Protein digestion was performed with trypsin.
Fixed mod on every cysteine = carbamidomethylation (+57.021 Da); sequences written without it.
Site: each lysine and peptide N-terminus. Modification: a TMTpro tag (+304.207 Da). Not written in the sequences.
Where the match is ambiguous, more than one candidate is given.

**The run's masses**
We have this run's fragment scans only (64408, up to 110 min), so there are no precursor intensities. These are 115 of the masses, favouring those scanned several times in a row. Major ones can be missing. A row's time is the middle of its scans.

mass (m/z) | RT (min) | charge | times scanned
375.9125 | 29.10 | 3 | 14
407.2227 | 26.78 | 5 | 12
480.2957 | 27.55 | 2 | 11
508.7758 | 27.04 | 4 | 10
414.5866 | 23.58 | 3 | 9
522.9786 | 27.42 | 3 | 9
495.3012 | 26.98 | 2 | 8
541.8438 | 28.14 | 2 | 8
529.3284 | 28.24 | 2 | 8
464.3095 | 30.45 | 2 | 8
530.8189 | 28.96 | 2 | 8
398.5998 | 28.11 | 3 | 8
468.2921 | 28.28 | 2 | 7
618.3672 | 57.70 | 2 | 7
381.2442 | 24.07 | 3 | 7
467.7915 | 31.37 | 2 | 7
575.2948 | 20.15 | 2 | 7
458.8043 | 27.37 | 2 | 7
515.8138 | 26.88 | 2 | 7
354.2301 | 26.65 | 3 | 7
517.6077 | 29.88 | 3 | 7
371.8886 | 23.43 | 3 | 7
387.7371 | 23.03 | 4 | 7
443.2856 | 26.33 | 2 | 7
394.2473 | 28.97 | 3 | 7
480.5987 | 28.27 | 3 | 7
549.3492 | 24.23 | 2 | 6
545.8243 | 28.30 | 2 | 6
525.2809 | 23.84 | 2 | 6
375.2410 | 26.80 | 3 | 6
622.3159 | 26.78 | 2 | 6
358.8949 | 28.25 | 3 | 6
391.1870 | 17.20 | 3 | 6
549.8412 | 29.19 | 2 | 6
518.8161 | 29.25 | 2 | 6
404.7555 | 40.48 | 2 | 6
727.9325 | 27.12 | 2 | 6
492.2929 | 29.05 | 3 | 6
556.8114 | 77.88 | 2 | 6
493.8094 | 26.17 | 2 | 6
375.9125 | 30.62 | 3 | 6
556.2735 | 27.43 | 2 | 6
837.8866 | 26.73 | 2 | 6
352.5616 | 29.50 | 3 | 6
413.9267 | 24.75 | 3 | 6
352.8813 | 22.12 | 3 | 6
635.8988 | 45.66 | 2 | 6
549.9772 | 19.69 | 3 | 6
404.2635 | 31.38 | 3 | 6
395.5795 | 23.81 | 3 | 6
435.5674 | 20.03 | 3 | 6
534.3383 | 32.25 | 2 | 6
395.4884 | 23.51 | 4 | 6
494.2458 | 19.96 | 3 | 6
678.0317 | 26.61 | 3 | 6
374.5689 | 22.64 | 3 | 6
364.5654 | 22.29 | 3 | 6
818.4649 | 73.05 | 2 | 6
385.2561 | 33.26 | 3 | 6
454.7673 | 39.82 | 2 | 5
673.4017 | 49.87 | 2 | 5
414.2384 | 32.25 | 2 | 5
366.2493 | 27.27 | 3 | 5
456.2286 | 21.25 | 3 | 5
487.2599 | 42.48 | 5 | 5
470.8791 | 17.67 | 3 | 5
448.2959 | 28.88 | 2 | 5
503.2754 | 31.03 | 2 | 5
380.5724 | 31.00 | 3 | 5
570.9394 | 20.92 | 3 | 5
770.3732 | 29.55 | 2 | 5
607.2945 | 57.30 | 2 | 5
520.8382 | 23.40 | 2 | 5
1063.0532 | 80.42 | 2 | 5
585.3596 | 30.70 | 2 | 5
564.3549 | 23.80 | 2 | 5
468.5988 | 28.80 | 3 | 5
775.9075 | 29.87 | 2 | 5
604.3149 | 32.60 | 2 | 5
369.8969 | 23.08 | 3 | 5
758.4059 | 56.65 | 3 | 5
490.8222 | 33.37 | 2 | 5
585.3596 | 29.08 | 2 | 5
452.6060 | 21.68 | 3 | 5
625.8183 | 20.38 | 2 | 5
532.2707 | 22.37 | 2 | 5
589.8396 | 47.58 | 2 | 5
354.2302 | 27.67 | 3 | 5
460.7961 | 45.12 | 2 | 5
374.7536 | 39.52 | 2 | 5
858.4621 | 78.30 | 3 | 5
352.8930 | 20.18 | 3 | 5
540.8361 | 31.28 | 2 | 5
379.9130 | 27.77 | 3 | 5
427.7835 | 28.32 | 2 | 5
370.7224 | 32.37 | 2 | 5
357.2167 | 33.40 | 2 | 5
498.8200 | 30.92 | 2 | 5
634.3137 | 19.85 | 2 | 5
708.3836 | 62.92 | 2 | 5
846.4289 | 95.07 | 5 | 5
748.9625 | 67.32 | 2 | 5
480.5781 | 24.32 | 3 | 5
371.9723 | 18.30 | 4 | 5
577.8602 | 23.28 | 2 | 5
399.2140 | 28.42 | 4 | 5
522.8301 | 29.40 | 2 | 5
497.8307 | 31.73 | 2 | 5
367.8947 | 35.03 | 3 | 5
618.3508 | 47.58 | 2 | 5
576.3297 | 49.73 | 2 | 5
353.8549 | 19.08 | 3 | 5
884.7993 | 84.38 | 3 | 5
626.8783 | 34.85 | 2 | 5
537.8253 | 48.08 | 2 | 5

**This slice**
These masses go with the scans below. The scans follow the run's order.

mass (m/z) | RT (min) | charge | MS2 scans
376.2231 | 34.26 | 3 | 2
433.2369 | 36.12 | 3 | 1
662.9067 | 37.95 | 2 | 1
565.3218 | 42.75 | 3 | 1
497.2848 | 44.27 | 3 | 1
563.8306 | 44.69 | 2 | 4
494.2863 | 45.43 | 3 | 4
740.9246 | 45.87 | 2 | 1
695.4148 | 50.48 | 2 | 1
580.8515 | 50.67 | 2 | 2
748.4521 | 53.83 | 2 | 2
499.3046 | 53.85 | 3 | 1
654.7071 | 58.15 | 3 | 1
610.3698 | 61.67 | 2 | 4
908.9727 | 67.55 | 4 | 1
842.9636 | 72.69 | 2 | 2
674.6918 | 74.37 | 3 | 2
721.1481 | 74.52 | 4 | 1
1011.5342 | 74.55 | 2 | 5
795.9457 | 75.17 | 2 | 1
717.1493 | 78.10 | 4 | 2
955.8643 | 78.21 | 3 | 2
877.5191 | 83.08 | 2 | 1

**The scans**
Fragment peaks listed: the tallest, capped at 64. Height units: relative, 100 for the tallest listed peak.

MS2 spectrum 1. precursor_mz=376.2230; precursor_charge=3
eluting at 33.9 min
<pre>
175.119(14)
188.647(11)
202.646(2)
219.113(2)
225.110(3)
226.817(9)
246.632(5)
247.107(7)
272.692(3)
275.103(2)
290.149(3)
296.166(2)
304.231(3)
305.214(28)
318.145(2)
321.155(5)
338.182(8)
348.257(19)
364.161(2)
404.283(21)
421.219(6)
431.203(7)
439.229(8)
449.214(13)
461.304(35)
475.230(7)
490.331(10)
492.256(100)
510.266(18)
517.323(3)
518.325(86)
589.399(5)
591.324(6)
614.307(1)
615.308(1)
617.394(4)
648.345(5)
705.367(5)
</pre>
Best candidate: VGGVATYR (99%)
Identified fragments:
* 175.119 = y(1)
* 338.182 = y(2)
* 439.229 = y(3)
* 510.266 = y(4)
* 404.283 = b(1)
* 461.304 = b(2)
* 518.325 = b(3)
* 617.394 = b(4)
* 321.155 = y(2)-NH3
* 421.219 = y(3)-H2O
* 492.256 = y(4)-H2O
* 246.632 = y(4)-H2O++
* 591.324 = y(5)-H2O
* 296.166 = y(5)-H2O++
* 648.345 = y(6)-H2O
* 705.367 = y(7)-H2O
* 490.331 = a(3)
* 589.399 = a(4)
* 305.214 = tag ion

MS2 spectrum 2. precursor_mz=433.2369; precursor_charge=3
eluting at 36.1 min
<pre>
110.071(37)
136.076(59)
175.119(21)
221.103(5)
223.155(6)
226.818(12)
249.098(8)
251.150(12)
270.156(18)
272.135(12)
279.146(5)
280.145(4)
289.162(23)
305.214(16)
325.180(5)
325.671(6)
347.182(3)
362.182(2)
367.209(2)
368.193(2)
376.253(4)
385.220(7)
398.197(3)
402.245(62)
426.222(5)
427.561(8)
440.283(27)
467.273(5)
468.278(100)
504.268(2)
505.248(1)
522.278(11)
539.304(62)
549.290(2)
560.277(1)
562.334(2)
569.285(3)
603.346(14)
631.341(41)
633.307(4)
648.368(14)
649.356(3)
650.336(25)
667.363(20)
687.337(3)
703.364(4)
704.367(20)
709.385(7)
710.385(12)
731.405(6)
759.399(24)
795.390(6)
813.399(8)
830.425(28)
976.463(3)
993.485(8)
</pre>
Best candidate: YYQHLNR (99%)
Identified fragments:
* 175.119 = y(1)
* 289.162 = y(2)
* 402.245 = y(3)
* 539.304 = y(4)
* 270.156 = y(4)++
* 667.363 = y(5)
* 830.425 = y(6)
* 468.278 = b(1)
* 631.341 = b(2)
* 759.399 = b(3)
* 272.135 = y(2)-NH3
* 385.220 = y(3)-NH3
* 522.278 = y(4)-NH3
* 650.336 = y(5)-NH3
* 325.671 = y(5)-NH3++
* 813.399 = y(6)-NH3
* 440.283 = a(1)
* 603.346 = a(2)
* 731.405 = a(3)
* 427.561 = precursor-NH3+++
* 649.356 = precursor++
* 223.155 = internal HL-CO
* 251.150 = internal HL
* 110.071 = imm. H
* 136.076 = imm. Y
* 305.214 = tag ion

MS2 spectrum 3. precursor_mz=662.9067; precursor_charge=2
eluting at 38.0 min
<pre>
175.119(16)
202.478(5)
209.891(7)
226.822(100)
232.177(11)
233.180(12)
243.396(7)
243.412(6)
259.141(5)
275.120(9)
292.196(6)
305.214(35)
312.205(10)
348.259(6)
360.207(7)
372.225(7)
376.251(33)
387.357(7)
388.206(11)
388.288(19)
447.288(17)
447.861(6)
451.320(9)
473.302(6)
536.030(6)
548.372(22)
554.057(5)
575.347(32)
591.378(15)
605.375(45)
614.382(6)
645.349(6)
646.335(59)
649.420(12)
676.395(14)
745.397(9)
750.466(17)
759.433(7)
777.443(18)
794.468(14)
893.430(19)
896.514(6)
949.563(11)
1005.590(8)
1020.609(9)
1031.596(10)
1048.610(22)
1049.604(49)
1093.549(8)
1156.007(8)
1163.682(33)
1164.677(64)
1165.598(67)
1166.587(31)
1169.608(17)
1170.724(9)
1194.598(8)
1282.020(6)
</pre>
Best candidate: AAQTTKP (99%)
Identified fragments:
* 548.372 = y(2)
* 649.420 = y(3)
* 750.466 = y(4)
* 949.563 = y(6)
* 376.251 = b(1)
* 447.288 = b(2)
* 575.347 = b(3)
* 676.395 = b(4)
* 777.443 = b(5)
* 605.375 = b(6)++
* 759.433 = b(5)-H2O
* 348.259 = a(1)
* 305.214 = tag ion

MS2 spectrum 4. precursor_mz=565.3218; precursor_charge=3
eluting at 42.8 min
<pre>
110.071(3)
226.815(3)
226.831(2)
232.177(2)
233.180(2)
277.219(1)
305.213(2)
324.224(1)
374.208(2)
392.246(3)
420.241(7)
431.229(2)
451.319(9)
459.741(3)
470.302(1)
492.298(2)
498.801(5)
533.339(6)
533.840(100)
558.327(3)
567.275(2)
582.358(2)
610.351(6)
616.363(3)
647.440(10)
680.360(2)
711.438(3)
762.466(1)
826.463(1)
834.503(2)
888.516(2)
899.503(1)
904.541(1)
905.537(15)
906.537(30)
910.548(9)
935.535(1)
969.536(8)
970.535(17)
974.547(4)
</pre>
Best candidate: TGFHNGEPVK (90%)
Identified fragments:
* 451.319 = y(1)
* 647.440 = y(3)
* 324.224 = y(3)++
* 610.351 = b(3)
* 374.208 = b(4)++
* 431.229 = b(5)++
* 459.741 = b(6)++
* 582.358 = a(3)
* 110.071 = imm. H
* 305.213 = tag ion

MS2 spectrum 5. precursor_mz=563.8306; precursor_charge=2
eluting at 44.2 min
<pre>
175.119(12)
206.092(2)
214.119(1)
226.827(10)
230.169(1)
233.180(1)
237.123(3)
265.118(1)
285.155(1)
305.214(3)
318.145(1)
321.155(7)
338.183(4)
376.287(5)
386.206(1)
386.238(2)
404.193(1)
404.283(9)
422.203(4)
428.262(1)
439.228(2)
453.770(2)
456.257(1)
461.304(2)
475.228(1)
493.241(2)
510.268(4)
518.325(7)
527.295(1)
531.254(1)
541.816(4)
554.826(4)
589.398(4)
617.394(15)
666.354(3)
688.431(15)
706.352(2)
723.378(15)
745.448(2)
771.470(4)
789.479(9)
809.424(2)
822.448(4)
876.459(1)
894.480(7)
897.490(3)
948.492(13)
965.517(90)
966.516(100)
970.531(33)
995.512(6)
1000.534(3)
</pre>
The same neutral mass as scan 1, in a different charge state, but 10 min later. Shared peaks include scan 1's b(1), b(2), b(3), b(4), y(1), y(2), y(3) and y(4).
Best candidate: VGGVATYR (99%)
Identified fragments:
* 175.119 = y(1)
* 338.183 = y(2)
* 439.228 = y(3)
* 510.268 = y(4)
* 666.354 = y(6)
* 723.378 = y(7)
* 404.283 = b(1)
* 461.304 = b(2)
* 518.325 = b(3)
* 617.394 = b(4)
* 688.431 = b(5)
* 789.479 = b(6)
* 321.155 = y(2)-NH3
* 422.203 = y(3)-NH3
* 493.241 = y(4)-NH3
* 706.352 = y(7)-NH3
* 771.470 = b(6)-H2O
* 376.287 = a(1)
* 589.398 = a(4)
* 554.826 = precursor-H2O++
* 214.119 = internal GGV
* 285.155 = internal GGVA
* 305.214 = tag ion

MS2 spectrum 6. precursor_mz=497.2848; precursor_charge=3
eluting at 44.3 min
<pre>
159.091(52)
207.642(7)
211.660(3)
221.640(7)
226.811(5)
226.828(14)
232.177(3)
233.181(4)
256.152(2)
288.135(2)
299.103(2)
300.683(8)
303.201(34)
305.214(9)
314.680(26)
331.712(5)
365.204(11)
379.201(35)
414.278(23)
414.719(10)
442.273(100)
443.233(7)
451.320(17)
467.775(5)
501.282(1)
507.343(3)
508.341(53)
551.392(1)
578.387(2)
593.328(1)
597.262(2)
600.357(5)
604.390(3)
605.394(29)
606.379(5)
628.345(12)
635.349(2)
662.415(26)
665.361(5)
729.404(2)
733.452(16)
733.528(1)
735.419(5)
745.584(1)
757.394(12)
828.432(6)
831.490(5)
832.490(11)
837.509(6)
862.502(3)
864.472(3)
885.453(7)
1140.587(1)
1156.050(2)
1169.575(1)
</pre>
Best candidate: HWQ[Deamidated]AGPGK (99%)
Identified fragments:
* 451.320 = y(1)
* 508.341 = y(2)
* 605.394 = y(3)
* 303.201 = y(3)++
* 662.415 = y(4)
* 331.712 = y(4)++
* 733.452 = y(5)
* 862.502 = y(6)
* 442.273 = b(1)
* 221.640 = b(1)++
* 314.680 = b(2)++
* 757.394 = b(3)
* 379.201 = b(3)++
* 828.432 = b(4)
* 414.719 = b(4)++
* 885.453 = b(5)
* 443.233 = b(5)++
* 414.278 = a(1)
* 600.357 = a(2)
* 729.404 = a(3)
* 159.091 = imm. W
* 305.214 = tag ion

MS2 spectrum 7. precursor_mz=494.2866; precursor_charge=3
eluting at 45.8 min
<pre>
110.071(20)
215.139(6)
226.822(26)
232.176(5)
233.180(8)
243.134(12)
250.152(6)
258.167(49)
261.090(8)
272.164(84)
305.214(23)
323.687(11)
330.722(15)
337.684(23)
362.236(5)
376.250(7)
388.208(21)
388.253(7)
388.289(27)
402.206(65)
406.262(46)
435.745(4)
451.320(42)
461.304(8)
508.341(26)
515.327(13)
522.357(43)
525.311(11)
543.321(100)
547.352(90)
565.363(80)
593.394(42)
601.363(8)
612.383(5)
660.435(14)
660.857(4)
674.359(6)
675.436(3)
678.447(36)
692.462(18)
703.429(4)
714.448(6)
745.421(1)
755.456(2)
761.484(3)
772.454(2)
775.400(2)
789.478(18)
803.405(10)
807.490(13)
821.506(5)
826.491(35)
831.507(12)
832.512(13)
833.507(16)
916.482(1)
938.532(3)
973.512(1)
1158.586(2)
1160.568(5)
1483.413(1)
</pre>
Best candidate: THMELGGK (99%)
Identified fragments:
* 451.320 = y(1)
* 508.341 = y(2)
* 565.363 = y(3)
* 678.447 = y(4)
* 807.490 = y(5)
* 938.532 = y(6)
* 406.262 = b(1)
* 543.321 = b(2)
* 272.164 = b(2)++
* 674.359 = b(3)
* 337.684 = b(3)++
* 803.405 = b(4)
* 402.206 = b(4)++
* 916.482 = b(5)
* 973.512 = b(6)
* 547.352 = y(3)-H2O
* 660.435 = y(4)-H2O
* 789.478 = y(5)-H2O
* 525.311 = b(2)-H2O
* 515.327 = a(2)
* 215.139 = internal EL-CO
* 243.134 = internal EL
* 261.090 = internal ME
* 110.071 = imm. H
* 305.214 = tag ion

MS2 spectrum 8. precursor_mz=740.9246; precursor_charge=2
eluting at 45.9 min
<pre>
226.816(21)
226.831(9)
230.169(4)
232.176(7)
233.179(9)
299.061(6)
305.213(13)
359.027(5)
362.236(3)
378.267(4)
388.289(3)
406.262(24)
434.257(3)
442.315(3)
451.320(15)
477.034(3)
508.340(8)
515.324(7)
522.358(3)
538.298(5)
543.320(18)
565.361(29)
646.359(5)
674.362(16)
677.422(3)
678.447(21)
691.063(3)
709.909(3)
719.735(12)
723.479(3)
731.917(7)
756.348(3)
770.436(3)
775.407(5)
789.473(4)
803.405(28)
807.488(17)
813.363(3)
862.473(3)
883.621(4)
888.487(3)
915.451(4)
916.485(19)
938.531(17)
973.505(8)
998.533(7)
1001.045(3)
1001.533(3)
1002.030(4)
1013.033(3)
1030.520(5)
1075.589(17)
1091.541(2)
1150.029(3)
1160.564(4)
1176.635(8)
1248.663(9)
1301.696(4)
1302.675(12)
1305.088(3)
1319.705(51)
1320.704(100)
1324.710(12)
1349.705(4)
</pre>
The same neutral mass as scan 7, at another charge and at about the same time. The peaks in common include scan 7's b(5), b(6), y(1), y(2), y(3), y(4), y(5) and y(6).
Best candidate: THMELGGK (99%)
Identified fragments:
* 451.320 = y(1)
* 508.340 = y(2)
* 565.361 = y(3)
* 678.447 = y(4)
* 807.488 = y(5)
* 938.531 = y(6)
* 1075.589 = y(7)
* 538.298 = y(7)++
* 406.262 = b(1)
* 543.320 = b(2)
* 674.362 = b(3)
* 803.405 = b(4)
* 916.485 = b(5)
* 973.505 = b(6)
* 1030.520 = b(7)
* 789.473 = y(5)-H2O
* 378.267 = a(1)
* 515.324 = a(2)
* 646.359 = a(3)
* 775.407 = a(4)
* 888.487 = a(5)
* 731.917 = precursor-H2O++
* 305.213 = tag ion

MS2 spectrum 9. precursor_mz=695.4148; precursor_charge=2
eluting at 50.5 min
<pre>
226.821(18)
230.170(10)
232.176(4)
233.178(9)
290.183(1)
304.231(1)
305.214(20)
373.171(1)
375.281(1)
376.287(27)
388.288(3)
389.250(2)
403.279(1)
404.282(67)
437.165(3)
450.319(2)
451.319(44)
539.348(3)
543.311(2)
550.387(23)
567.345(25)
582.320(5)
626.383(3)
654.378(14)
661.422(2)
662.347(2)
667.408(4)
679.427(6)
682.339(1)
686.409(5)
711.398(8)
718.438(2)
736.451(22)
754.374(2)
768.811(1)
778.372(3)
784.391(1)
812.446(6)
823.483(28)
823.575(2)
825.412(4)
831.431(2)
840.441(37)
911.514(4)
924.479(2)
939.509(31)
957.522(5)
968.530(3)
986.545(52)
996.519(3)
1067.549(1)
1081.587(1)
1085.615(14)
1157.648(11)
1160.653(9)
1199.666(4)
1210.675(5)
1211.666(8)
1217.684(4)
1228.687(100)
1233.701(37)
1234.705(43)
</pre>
Best candidate: VYSGEVK (99%)
Identified fragments:
* 451.319 = y(1)
* 550.387 = y(2)
* 679.427 = y(3)
* 736.451 = y(4)
* 823.483 = y(5)
* 986.545 = y(6)
* 404.282 = b(1)
* 567.345 = b(2)
* 654.378 = b(3)
* 711.398 = b(4)
* 840.441 = b(5)
* 939.509 = b(6)
* 661.422 = y(3)-H2O
* 718.438 = y(4)-H2O
* 968.530 = y(6)-H2O
* 376.287 = a(1)
* 539.348 = a(2)
* 626.383 = a(3)
* 812.446 = a(5)
* 911.514 = a(6)
* 686.409 = precursor-H2O++
* 373.171 = internal SGEV
* 437.165 = internal YSGE
* 305.214 = tag ion

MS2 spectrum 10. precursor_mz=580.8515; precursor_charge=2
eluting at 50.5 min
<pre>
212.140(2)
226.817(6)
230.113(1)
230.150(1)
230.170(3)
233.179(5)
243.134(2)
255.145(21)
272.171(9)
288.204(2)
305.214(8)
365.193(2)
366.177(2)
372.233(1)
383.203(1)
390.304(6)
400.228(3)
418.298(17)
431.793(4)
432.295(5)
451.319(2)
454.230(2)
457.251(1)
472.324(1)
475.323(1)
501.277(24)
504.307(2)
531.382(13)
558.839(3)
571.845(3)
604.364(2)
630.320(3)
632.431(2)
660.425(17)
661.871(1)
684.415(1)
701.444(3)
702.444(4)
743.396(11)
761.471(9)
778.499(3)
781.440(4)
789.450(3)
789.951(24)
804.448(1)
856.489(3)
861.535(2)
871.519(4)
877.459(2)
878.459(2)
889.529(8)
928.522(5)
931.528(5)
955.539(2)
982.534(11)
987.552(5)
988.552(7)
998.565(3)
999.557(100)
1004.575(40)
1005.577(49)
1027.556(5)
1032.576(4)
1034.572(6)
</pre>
Best candidate: ILETQPR (99%)
Identified fragments:
* 272.171 = y(2)
* 400.228 = y(3)
* 501.277 = y(4)
* 630.320 = y(5)
* 743.396 = y(6)
* 418.298 = b(1)
* 531.382 = b(2)
* 660.425 = b(3)
* 761.471 = b(4)
* 889.529 = b(5)
* 255.145 = y(2)-NH3
* 383.203 = y(3)-NH3
* 871.519 = b(5)-H2O
* 390.304 = a(1)
* 632.431 = a(3)
* 861.535 = a(5)
* 571.845 = precursor-H2O++
* 305.214 = tag ion

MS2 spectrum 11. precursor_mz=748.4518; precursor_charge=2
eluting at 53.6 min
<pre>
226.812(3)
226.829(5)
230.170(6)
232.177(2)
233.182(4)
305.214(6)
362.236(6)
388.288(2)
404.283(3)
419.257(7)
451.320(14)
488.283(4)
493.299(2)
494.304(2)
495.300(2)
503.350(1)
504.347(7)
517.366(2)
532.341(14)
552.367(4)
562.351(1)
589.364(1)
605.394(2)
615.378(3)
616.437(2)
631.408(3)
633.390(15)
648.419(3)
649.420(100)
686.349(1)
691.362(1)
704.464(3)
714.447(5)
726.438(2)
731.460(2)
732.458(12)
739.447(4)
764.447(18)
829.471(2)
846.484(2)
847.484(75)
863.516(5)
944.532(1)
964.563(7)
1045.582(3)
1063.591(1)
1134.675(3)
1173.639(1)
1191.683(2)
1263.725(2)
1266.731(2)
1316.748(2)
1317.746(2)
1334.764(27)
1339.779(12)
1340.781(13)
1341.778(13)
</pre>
Best candidate: GGITVDPTK (99%)
Identified fragments:
* 451.320 = y(1)
* 552.367 = y(2)
* 649.420 = y(3)
* 764.447 = y(4)
* 863.516 = y(5)
* 964.563 = y(6)
* 1134.675 = y(8)
* 362.236 = b(1)
* 419.257 = b(2)
* 532.341 = b(3)
* 633.390 = b(4)
* 732.458 = b(5)
* 847.484 = b(6)
* 944.532 = b(7)
* 1045.582 = b(8)
* 631.408 = y(3)-H2O
* 846.484 = y(5)-NH3
* 615.378 = b(4)-H2O
* 714.447 = b(5)-H2O
* 829.471 = b(6)-H2O
* 504.347 = a(3)
* 605.394 = a(4)
* 704.464 = a(5)
* 739.447 = precursor-H2O++
* 305.214 = tag ion

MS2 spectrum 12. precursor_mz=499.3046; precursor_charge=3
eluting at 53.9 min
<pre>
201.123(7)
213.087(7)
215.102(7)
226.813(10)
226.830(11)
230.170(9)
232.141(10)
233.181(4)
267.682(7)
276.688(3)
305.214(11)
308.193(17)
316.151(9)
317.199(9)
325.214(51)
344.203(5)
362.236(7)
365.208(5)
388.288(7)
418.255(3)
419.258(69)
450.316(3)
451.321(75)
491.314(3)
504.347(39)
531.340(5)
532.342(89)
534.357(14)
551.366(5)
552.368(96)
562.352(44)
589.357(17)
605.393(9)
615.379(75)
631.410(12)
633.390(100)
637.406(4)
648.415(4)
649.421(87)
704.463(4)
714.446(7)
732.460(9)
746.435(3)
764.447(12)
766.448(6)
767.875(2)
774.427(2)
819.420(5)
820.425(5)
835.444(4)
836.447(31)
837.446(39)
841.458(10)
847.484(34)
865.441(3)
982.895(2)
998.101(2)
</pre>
The same neutral mass as scan 11, at another charge and at about the same time. Recurring here: scan 11's b(3), b(4), b(5), b(6), y(1), y(2), y(3) and y(4).
Best candidate: GGITVDPTK (99%)
Identified fragments:
* 451.321 = y(1)
* 552.368 = y(2)
* 276.688 = y(2)++
* 649.421 = y(3)
* 325.214 = y(3)++
* 764.447 = y(4)
* 362.236 = b(1)
* 419.258 = b(2)
* 532.342 = b(3)
* 633.390 = b(4)
* 732.460 = b(5)
* 847.484 = b(6)
* 534.357 = y(2)-H2O
* 267.682 = y(2)-H2O++
* 631.410 = y(3)-H2O
* 746.435 = y(4)-H2O
* 615.379 = b(4)-H2O
* 714.446 = b(5)-H2O
* 504.347 = a(3)
* 605.393 = a(4)
* 704.463 = a(5)
* 201.123 = internal TV
* 213.087 = internal DP
* 215.102 = internal VD
* 316.151 = internal TVD
* 305.214 = tag ion

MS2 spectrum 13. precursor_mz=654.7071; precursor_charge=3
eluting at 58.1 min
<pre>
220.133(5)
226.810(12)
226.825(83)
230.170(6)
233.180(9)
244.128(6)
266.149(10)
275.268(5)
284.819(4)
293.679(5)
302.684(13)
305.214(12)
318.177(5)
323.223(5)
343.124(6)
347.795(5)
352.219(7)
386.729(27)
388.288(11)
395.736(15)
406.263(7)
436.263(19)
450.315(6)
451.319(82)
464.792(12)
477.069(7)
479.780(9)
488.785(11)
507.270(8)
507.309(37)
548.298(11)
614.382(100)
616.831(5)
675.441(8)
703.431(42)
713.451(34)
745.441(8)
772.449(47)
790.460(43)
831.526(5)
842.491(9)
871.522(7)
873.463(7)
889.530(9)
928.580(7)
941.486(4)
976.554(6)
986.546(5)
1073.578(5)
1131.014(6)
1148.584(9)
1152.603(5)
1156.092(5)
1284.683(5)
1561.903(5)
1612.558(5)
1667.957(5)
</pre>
Best candidate: TTPVSVSGSEVYK (99%)
Identified fragments:
* 451.319 = y(1)
* 614.382 = y(2)
* 713.451 = y(3)
* 842.491 = y(4)
* 986.546 = y(6)
* 1073.578 = y(7)
* 406.263 = b(1)
* 507.309 = b(2)
* 703.431 = b(4)
* 790.460 = b(5)
* 889.530 = b(6)
* 976.554 = b(7)
* 772.449 = b(5)-H2O
* 871.522 = b(6)-H2O
* 244.128 = internal VSG
* 305.214 = tag ion

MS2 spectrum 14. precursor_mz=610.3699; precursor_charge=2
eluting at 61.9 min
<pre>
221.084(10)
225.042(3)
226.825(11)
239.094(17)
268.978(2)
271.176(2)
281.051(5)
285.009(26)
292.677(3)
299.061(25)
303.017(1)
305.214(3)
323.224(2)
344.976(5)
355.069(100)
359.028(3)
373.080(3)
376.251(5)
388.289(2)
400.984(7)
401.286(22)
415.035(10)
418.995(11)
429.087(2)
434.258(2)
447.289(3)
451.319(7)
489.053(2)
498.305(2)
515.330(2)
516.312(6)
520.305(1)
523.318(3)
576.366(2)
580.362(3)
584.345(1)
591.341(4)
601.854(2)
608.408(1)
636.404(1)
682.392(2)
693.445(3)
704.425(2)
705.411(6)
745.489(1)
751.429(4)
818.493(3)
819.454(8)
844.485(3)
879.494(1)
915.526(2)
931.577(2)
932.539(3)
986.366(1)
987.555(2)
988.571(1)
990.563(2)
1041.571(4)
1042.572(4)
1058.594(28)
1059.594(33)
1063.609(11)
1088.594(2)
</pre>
Best candidate: AGSALN[Deamidated]LIR (80%)
Identified fragments:
* 401.286 = y(3)
* 516.312 = y(4)
* 844.485 = y(8)
* 376.251 = b(1)
* 520.305 = b(3)
* 591.341 = b(4)
* 704.425 = b(5)
* 819.454 = b(6)
* 932.539 = b(7)
* 271.176 = y(2)-NH3
* 498.305 = y(4)-H2O
* 601.854 = precursor-NH3++
* 305.214 = tag ion

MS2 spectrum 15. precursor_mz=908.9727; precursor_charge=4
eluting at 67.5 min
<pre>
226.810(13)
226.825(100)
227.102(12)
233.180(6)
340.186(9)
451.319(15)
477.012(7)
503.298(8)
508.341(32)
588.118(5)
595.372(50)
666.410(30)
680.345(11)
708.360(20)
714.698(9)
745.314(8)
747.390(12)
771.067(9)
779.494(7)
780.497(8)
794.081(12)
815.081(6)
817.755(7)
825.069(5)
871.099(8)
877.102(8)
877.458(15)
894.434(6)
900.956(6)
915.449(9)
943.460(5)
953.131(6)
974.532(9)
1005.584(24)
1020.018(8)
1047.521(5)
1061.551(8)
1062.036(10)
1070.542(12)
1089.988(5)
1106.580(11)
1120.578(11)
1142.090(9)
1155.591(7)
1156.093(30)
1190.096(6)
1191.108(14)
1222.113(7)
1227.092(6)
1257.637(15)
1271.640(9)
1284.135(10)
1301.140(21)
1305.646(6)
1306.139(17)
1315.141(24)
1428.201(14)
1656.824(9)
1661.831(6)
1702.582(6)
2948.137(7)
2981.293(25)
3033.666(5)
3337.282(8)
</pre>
Best candidate: YRDERYPTQSPMPLTVACASPELASGK (90%)
Identified fragments:
* 451.319 = y(1)
* 508.341 = y(2)
* 595.372 = y(3)
* 666.410 = y(4)
* 779.494 = y(5)
* 1005.584 = y(7)
* 503.298 = y(7)++
* 747.390 = y(12)++
* 1020.018 = b(14)++
* 680.345 = b(14)+++
* 1070.542 = b(15)++
* 1155.591 = b(17)++
* 1062.036 = b(15)-NH3++
* 1227.092 = b(18)-NH3++
* 1305.646 = b(20)-H2O++
* 1306.139 = b(20)-NH3++
* 340.186 = internal PEL

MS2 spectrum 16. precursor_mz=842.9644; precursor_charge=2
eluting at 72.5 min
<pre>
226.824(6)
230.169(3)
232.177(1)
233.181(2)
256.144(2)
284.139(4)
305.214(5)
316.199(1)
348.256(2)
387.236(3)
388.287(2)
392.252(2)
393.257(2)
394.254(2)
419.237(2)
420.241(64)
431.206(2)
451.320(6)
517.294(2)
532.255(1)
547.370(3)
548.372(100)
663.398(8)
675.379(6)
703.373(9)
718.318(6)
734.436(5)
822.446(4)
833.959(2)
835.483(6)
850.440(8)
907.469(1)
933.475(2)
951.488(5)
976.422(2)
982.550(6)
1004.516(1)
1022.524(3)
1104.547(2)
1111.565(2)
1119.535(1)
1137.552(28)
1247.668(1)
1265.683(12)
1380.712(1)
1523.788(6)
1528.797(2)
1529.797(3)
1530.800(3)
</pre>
Best candidate: DPWFTADPK (99%)
Identified fragments:
* 451.320 = y(1)
* 548.372 = y(2)
* 663.398 = y(3)
* 734.436 = y(4)
* 835.483 = y(5)
* 982.550 = y(6)
* 1265.683 = y(8)
* 420.241 = b(1)
* 517.294 = b(2)
* 703.373 = b(3)
* 850.440 = b(4)
* 951.488 = b(5)
* 1022.524 = b(6)
* 1137.552 = b(7)
* 1247.668 = y(8)-H2O
* 933.475 = b(5)-H2O
* 1004.516 = b(6)-H2O
* 1119.535 = b(7)-H2O
* 675.379 = a(3)
* 822.446 = a(4)
* 833.959 = precursor-H2O++
* 256.144 = internal PW-CO
* 284.139 = internal PW
* 431.206 = internal PWF
* 532.255 = internal PWFT
* 718.318 = internal PWFTAD
* 305.214 = tag ion

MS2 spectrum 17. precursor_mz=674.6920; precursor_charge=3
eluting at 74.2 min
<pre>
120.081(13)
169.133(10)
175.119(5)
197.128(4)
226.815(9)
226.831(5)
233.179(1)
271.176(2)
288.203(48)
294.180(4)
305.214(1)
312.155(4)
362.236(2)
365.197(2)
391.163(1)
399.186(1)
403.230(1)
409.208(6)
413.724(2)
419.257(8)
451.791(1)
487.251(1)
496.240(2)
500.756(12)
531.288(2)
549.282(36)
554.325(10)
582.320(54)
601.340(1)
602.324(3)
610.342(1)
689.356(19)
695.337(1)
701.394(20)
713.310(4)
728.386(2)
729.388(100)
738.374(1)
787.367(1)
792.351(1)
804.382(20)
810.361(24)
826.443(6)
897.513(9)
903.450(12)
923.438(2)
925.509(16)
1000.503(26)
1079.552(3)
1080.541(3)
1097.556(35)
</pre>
Best candidate: GGYFPVPPVDSAQDIR (99%)
Identified fragments:
* 175.119 = y(1)
* 288.203 = y(2)
* 403.230 = y(3)
* 531.288 = y(4)
* 602.324 = y(5)
* 689.356 = y(6)
* 804.382 = y(7)
* 903.450 = y(8)
* 1000.503 = y(9)
* 500.756 = y(9)++
* 1097.556 = y(10)
* 549.282 = y(10)++
* 362.236 = b(1)
* 419.257 = b(2)
* 582.320 = b(3)
* 729.388 = b(4)
* 826.443 = b(5)
* 925.509 = b(6)
* 271.176 = y(2)-NH3
* 1079.552 = y(10)-H2O
* 554.325 = a(3)
* 701.394 = a(4)
* 897.513 = a(6)
* 169.133 = internal PV-CO
* 197.128 = internal PV
* 294.180 = internal PVP
* 312.155 = internal PVD
* 399.186 = internal PVDS
* 409.208 = internal PPVD
* 496.240 = internal PPVDS
* 120.081 = imm. F
* 305.214 = tag ion

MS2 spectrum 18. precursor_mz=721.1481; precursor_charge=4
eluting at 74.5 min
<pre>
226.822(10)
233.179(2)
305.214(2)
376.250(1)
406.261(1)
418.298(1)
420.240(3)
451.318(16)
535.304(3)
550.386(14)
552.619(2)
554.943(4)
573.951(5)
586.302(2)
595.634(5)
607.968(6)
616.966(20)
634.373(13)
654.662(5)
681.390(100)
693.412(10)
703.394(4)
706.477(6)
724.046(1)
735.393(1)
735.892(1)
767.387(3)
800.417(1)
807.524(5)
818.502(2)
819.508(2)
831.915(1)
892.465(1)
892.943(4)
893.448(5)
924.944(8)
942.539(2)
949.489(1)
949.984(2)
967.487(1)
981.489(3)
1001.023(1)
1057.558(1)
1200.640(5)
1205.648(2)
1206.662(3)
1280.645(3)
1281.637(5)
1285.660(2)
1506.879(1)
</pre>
Best candidate: AM[Oxidation]VVDQFREHEGEIITGVVK (99%)
Identified fragments:
* 451.318 = y(1)
* 550.386 = y(2)
* 706.477 = y(4)
* 807.524 = y(5)
* 376.250 = b(1)
* 767.387 = b(10)++
* 831.915 = b(11)++
* 554.943 = b(11)+++
* 573.951 = b(12)+++
* 924.944 = b(13)++
* 616.966 = b(13)+++
* 981.489 = b(14)++
* 654.662 = b(14)+++
* 305.214 = tag ion

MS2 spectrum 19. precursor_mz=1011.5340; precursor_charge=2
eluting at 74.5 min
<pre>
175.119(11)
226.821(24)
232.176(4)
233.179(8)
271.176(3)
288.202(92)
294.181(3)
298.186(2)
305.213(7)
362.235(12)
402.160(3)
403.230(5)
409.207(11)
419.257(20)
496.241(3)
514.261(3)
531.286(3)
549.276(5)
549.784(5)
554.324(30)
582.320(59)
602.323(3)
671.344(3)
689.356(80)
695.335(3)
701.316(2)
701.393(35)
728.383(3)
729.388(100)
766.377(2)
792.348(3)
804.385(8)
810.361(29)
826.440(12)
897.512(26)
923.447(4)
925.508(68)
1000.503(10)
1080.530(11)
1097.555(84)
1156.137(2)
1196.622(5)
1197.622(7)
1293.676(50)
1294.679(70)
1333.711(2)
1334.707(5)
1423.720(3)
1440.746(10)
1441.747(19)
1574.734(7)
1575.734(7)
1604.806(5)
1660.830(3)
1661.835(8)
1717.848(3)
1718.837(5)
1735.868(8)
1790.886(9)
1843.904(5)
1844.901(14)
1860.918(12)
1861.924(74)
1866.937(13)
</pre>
Same neutral mass as scan 17, in a different charge state and at about the same time. The peaks in common include scan 17's y(3), y(4), y(5), y(6), y(7), y(9), y(10) and y(10)++.
Best candidate: GGYFPVPPVDSAQDIR (99%)
Identified fragments:
* 175.119 = y(1)
* 288.202 = y(2)
* 403.230 = y(3)
* 531.286 = y(4)
* 602.323 = y(5)
* 689.356 = y(6)
* 804.385 = y(7)
* 1000.503 = y(9)
* 1097.555 = y(10)
* 549.276 = y(10)++
* 1196.622 = y(11)
* 1293.676 = y(12)
* 1440.746 = y(13)
* 1660.830 = y(15)
* 362.235 = b(1)
* 419.257 = b(2)
* 582.320 = b(3)
* 729.388 = b(4)
* 826.440 = b(5)
* 925.508 = b(6)
* 1333.711 = b(10)
* 271.176 = y(2)-NH3
* 514.261 = y(4)-NH3
* 671.344 = y(6)-H2O
* 1080.530 = y(10)-NH3
* 1423.720 = y(13)-NH3
* 1717.848 = b(14)-NH3
* 554.324 = a(3)
* 701.393 = a(4)
* 897.512 = a(6)
* 294.181 = internal PVP
* 402.160 = internal DSAQ
* 409.207 = internal PPVD
* 496.241 = internal PPVDS
* 305.213 = tag ion
* 1197.622 = y(11) isotope
* 1294.679 = y(12) isotope

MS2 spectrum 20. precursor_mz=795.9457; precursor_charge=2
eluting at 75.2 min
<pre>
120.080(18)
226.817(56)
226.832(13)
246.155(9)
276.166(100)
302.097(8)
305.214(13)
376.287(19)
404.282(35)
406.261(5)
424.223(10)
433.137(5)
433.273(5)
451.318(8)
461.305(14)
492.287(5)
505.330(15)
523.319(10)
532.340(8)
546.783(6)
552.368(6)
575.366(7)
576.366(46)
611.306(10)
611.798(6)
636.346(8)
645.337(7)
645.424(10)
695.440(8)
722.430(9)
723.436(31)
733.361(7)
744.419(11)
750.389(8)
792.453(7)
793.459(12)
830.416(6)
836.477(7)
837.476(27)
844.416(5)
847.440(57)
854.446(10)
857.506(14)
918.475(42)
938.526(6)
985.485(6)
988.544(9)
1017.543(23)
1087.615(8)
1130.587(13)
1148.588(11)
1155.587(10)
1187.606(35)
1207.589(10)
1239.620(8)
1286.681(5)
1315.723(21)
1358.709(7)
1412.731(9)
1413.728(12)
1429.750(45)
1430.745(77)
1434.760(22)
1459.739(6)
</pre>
Best candidate: VGPGELMVIDTR (99%)
Identified fragments:
* 276.166 = y(2)
* 1130.587 = y(10)
* 1187.606 = y(11)
* 404.282 = b(1)
* 461.305 = b(2)
* 744.419 = b(5)
* 857.506 = b(6)
* 988.544 = b(7)
* 1087.615 = b(8)
* 1315.723 = b(10)
* 376.287 = a(1)
* 305.214 = tag ion

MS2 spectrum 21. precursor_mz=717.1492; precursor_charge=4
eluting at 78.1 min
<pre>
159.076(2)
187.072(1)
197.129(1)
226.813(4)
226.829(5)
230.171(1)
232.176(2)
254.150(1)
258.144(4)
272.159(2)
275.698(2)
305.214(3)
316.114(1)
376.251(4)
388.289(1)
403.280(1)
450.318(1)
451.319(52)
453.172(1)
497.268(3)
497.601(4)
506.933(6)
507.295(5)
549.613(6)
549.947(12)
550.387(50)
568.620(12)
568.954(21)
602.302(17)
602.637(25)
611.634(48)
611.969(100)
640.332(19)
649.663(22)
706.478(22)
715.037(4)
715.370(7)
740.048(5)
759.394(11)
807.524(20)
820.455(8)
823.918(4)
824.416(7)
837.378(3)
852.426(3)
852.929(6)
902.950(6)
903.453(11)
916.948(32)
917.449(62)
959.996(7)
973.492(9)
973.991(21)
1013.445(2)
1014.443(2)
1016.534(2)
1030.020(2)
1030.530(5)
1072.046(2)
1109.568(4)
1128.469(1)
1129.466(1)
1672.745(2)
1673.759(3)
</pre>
Against scan 18, the neutral mass is about 16.00 Da lighter. Shared peaks include that scan's b(1), y(1), y(2), y(4) and y(5). Moved by the same mass, divided by the ion's charge: scan 18's b(10)++ to 759.394, b(11)++ to 823.918, b(11)+++ to 549.613, b(12)+++ to 568.620, b(13)++ to 916.948.
Best candidate: AMVVDQFREHEGEIITGVVK (99%)
Identified fragments:
* 451.319 = y(1)
* 550.387 = y(2)
* 275.698 = y(2)++
* 706.478 = y(4)
* 807.524 = y(5)
* 376.251 = b(1)
* 507.295 = b(2)
* 820.455 = b(5)
* 759.394 = b(10)++
* 823.918 = b(11)++
* 549.613 = b(11)+++
* 852.426 = b(12)++
* 568.620 = b(12)+++
* 916.948 = b(13)++
* 611.634 = b(13)+++
* 973.492 = b(14)++
* 1072.046 = b(16)-NH3++
* 159.076 = internal TG
* 187.072 = internal EG
* 254.150 = internal ITG-H2O
* 258.144 = internal TGV
* 272.159 = internal ITG
* 316.114 = internal EGE
* 453.172 = internal EHEG
* 305.214 = tag ion
* 549.947 = b(11)+++ isotope
* 568.954 = b(12)+++ isotope
* 611.969 = b(13)+++ isotope
* 824.416 = b(11)++ isotope
* 852.929 = b(12)++ isotope
* 917.449 = b(13)++ isotope

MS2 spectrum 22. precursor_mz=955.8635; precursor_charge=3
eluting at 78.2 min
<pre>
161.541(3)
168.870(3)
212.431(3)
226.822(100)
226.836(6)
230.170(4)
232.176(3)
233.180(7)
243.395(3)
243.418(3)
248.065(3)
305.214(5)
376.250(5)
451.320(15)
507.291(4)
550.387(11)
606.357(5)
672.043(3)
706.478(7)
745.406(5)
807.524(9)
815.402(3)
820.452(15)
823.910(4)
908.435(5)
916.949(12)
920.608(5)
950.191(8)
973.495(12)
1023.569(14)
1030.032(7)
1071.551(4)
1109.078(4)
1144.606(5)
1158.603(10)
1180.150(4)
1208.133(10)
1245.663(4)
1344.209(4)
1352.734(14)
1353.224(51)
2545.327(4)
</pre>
The same neutral mass as scan 21, in a different charge state and at about the same time. Shared peaks include that scan's b(5), b(11)++, b(13)++, b(14)++, y(1), y(2), y(4) and y(5).
Best candidate: AMVVDQFREHEGEIITGVVK (99%)
Identified fragments:
* 451.320 = y(1)
* 550.387 = y(2)
* 706.478 = y(4)
* 807.524 = y(5)
* 920.608 = y(6)
* 1023.569 = y(15)++
* 1180.150 = y(18)++
* 1245.663 = y(19)++
* 376.250 = b(1)
* 507.291 = b(2)
* 606.357 = b(3)
* 820.452 = b(5)
* 823.910 = b(11)++
* 916.949 = b(13)++
* 973.495 = b(14)++
* 1030.032 = b(15)++
* 1109.078 = b(17)++
* 1158.603 = b(18)++
* 1208.133 = b(19)++
* 815.402 = b(11)-NH3++
* 908.435 = b(13)-NH3++
* 1071.551 = b(16)-H2O++
* 950.191 = precursor-NH3+++
* 305.214 = tag ion

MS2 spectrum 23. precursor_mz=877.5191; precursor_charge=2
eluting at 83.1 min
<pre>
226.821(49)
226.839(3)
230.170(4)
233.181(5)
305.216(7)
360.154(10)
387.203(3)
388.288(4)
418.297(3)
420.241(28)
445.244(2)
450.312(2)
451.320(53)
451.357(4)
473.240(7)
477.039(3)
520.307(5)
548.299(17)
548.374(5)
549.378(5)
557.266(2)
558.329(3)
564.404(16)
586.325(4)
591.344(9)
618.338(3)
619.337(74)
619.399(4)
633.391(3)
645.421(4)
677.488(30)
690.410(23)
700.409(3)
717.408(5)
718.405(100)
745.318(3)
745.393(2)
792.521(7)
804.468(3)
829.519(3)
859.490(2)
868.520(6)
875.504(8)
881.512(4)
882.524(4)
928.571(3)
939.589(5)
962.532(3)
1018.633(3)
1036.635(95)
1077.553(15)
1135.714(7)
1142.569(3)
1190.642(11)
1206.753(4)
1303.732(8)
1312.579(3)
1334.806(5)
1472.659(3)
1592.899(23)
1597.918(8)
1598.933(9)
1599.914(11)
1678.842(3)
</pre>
Best candidate: DQAVPFDLIK (99%)
Identified fragments:
* 451.320 = y(1)
* 564.404 = y(2)
* 677.488 = y(3)
* 792.521 = y(4)
* 939.589 = y(5)
* 1036.635 = y(6)
* 1135.714 = y(7)
* 1206.753 = y(8)
* 1334.806 = y(9)
* 420.241 = b(1)
* 548.299 = b(2)
* 619.337 = b(3)
* 718.405 = b(4)
* 962.532 = b(6)
* 1077.553 = b(7)
* 1190.642 = b(8)
* 1303.732 = b(9)
* 1018.633 = y(6)-H2O
* 520.307 = a(2)
* 591.344 = a(3)
* 690.410 = a(4)
* 868.520 = precursor-H2O++
* 360.154 = internal PFD
* 473.240 = internal PFDL
* 586.325 = internal PFDLI
* 305.216 = tag ion

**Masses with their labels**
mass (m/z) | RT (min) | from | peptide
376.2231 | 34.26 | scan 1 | VGGVATYR
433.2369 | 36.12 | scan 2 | YYQHLNR
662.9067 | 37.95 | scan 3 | AAQTTKP
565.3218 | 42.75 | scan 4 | TGFHNGEPVK
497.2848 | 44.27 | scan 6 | HWQ[Deamidated]AGPGK
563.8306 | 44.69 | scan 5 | VGGVATYR
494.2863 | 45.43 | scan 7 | THMELGGK
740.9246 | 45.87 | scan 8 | THMELGGK
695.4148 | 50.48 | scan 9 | VYSGEVK
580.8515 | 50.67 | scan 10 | ILETQPR
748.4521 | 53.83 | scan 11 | GGITVDPTK
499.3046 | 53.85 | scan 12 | GGITVDPTK
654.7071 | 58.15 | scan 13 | TTPVSVSGSEVYK
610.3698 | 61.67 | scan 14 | AGSALN[Deamidated]LIR (uncertain)
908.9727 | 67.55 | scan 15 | YRDERYPTQSPMPLTVACASPELASGK
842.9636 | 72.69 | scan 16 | DPWFTADPK
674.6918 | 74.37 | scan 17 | GGYFPVPPVDSAQDIR
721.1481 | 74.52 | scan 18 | AM[Oxidation]VVDQFREHEGEIITGVVK
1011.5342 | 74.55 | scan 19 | GGYFPVPPVDSAQDIR
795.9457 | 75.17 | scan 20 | VGPGELMVIDTR
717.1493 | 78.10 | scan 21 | AMVVDQFREHEGEIITGVVK
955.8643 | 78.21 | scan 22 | AMVVDQFREHEGEIITGVVK
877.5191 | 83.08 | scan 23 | DQAVPFDLIK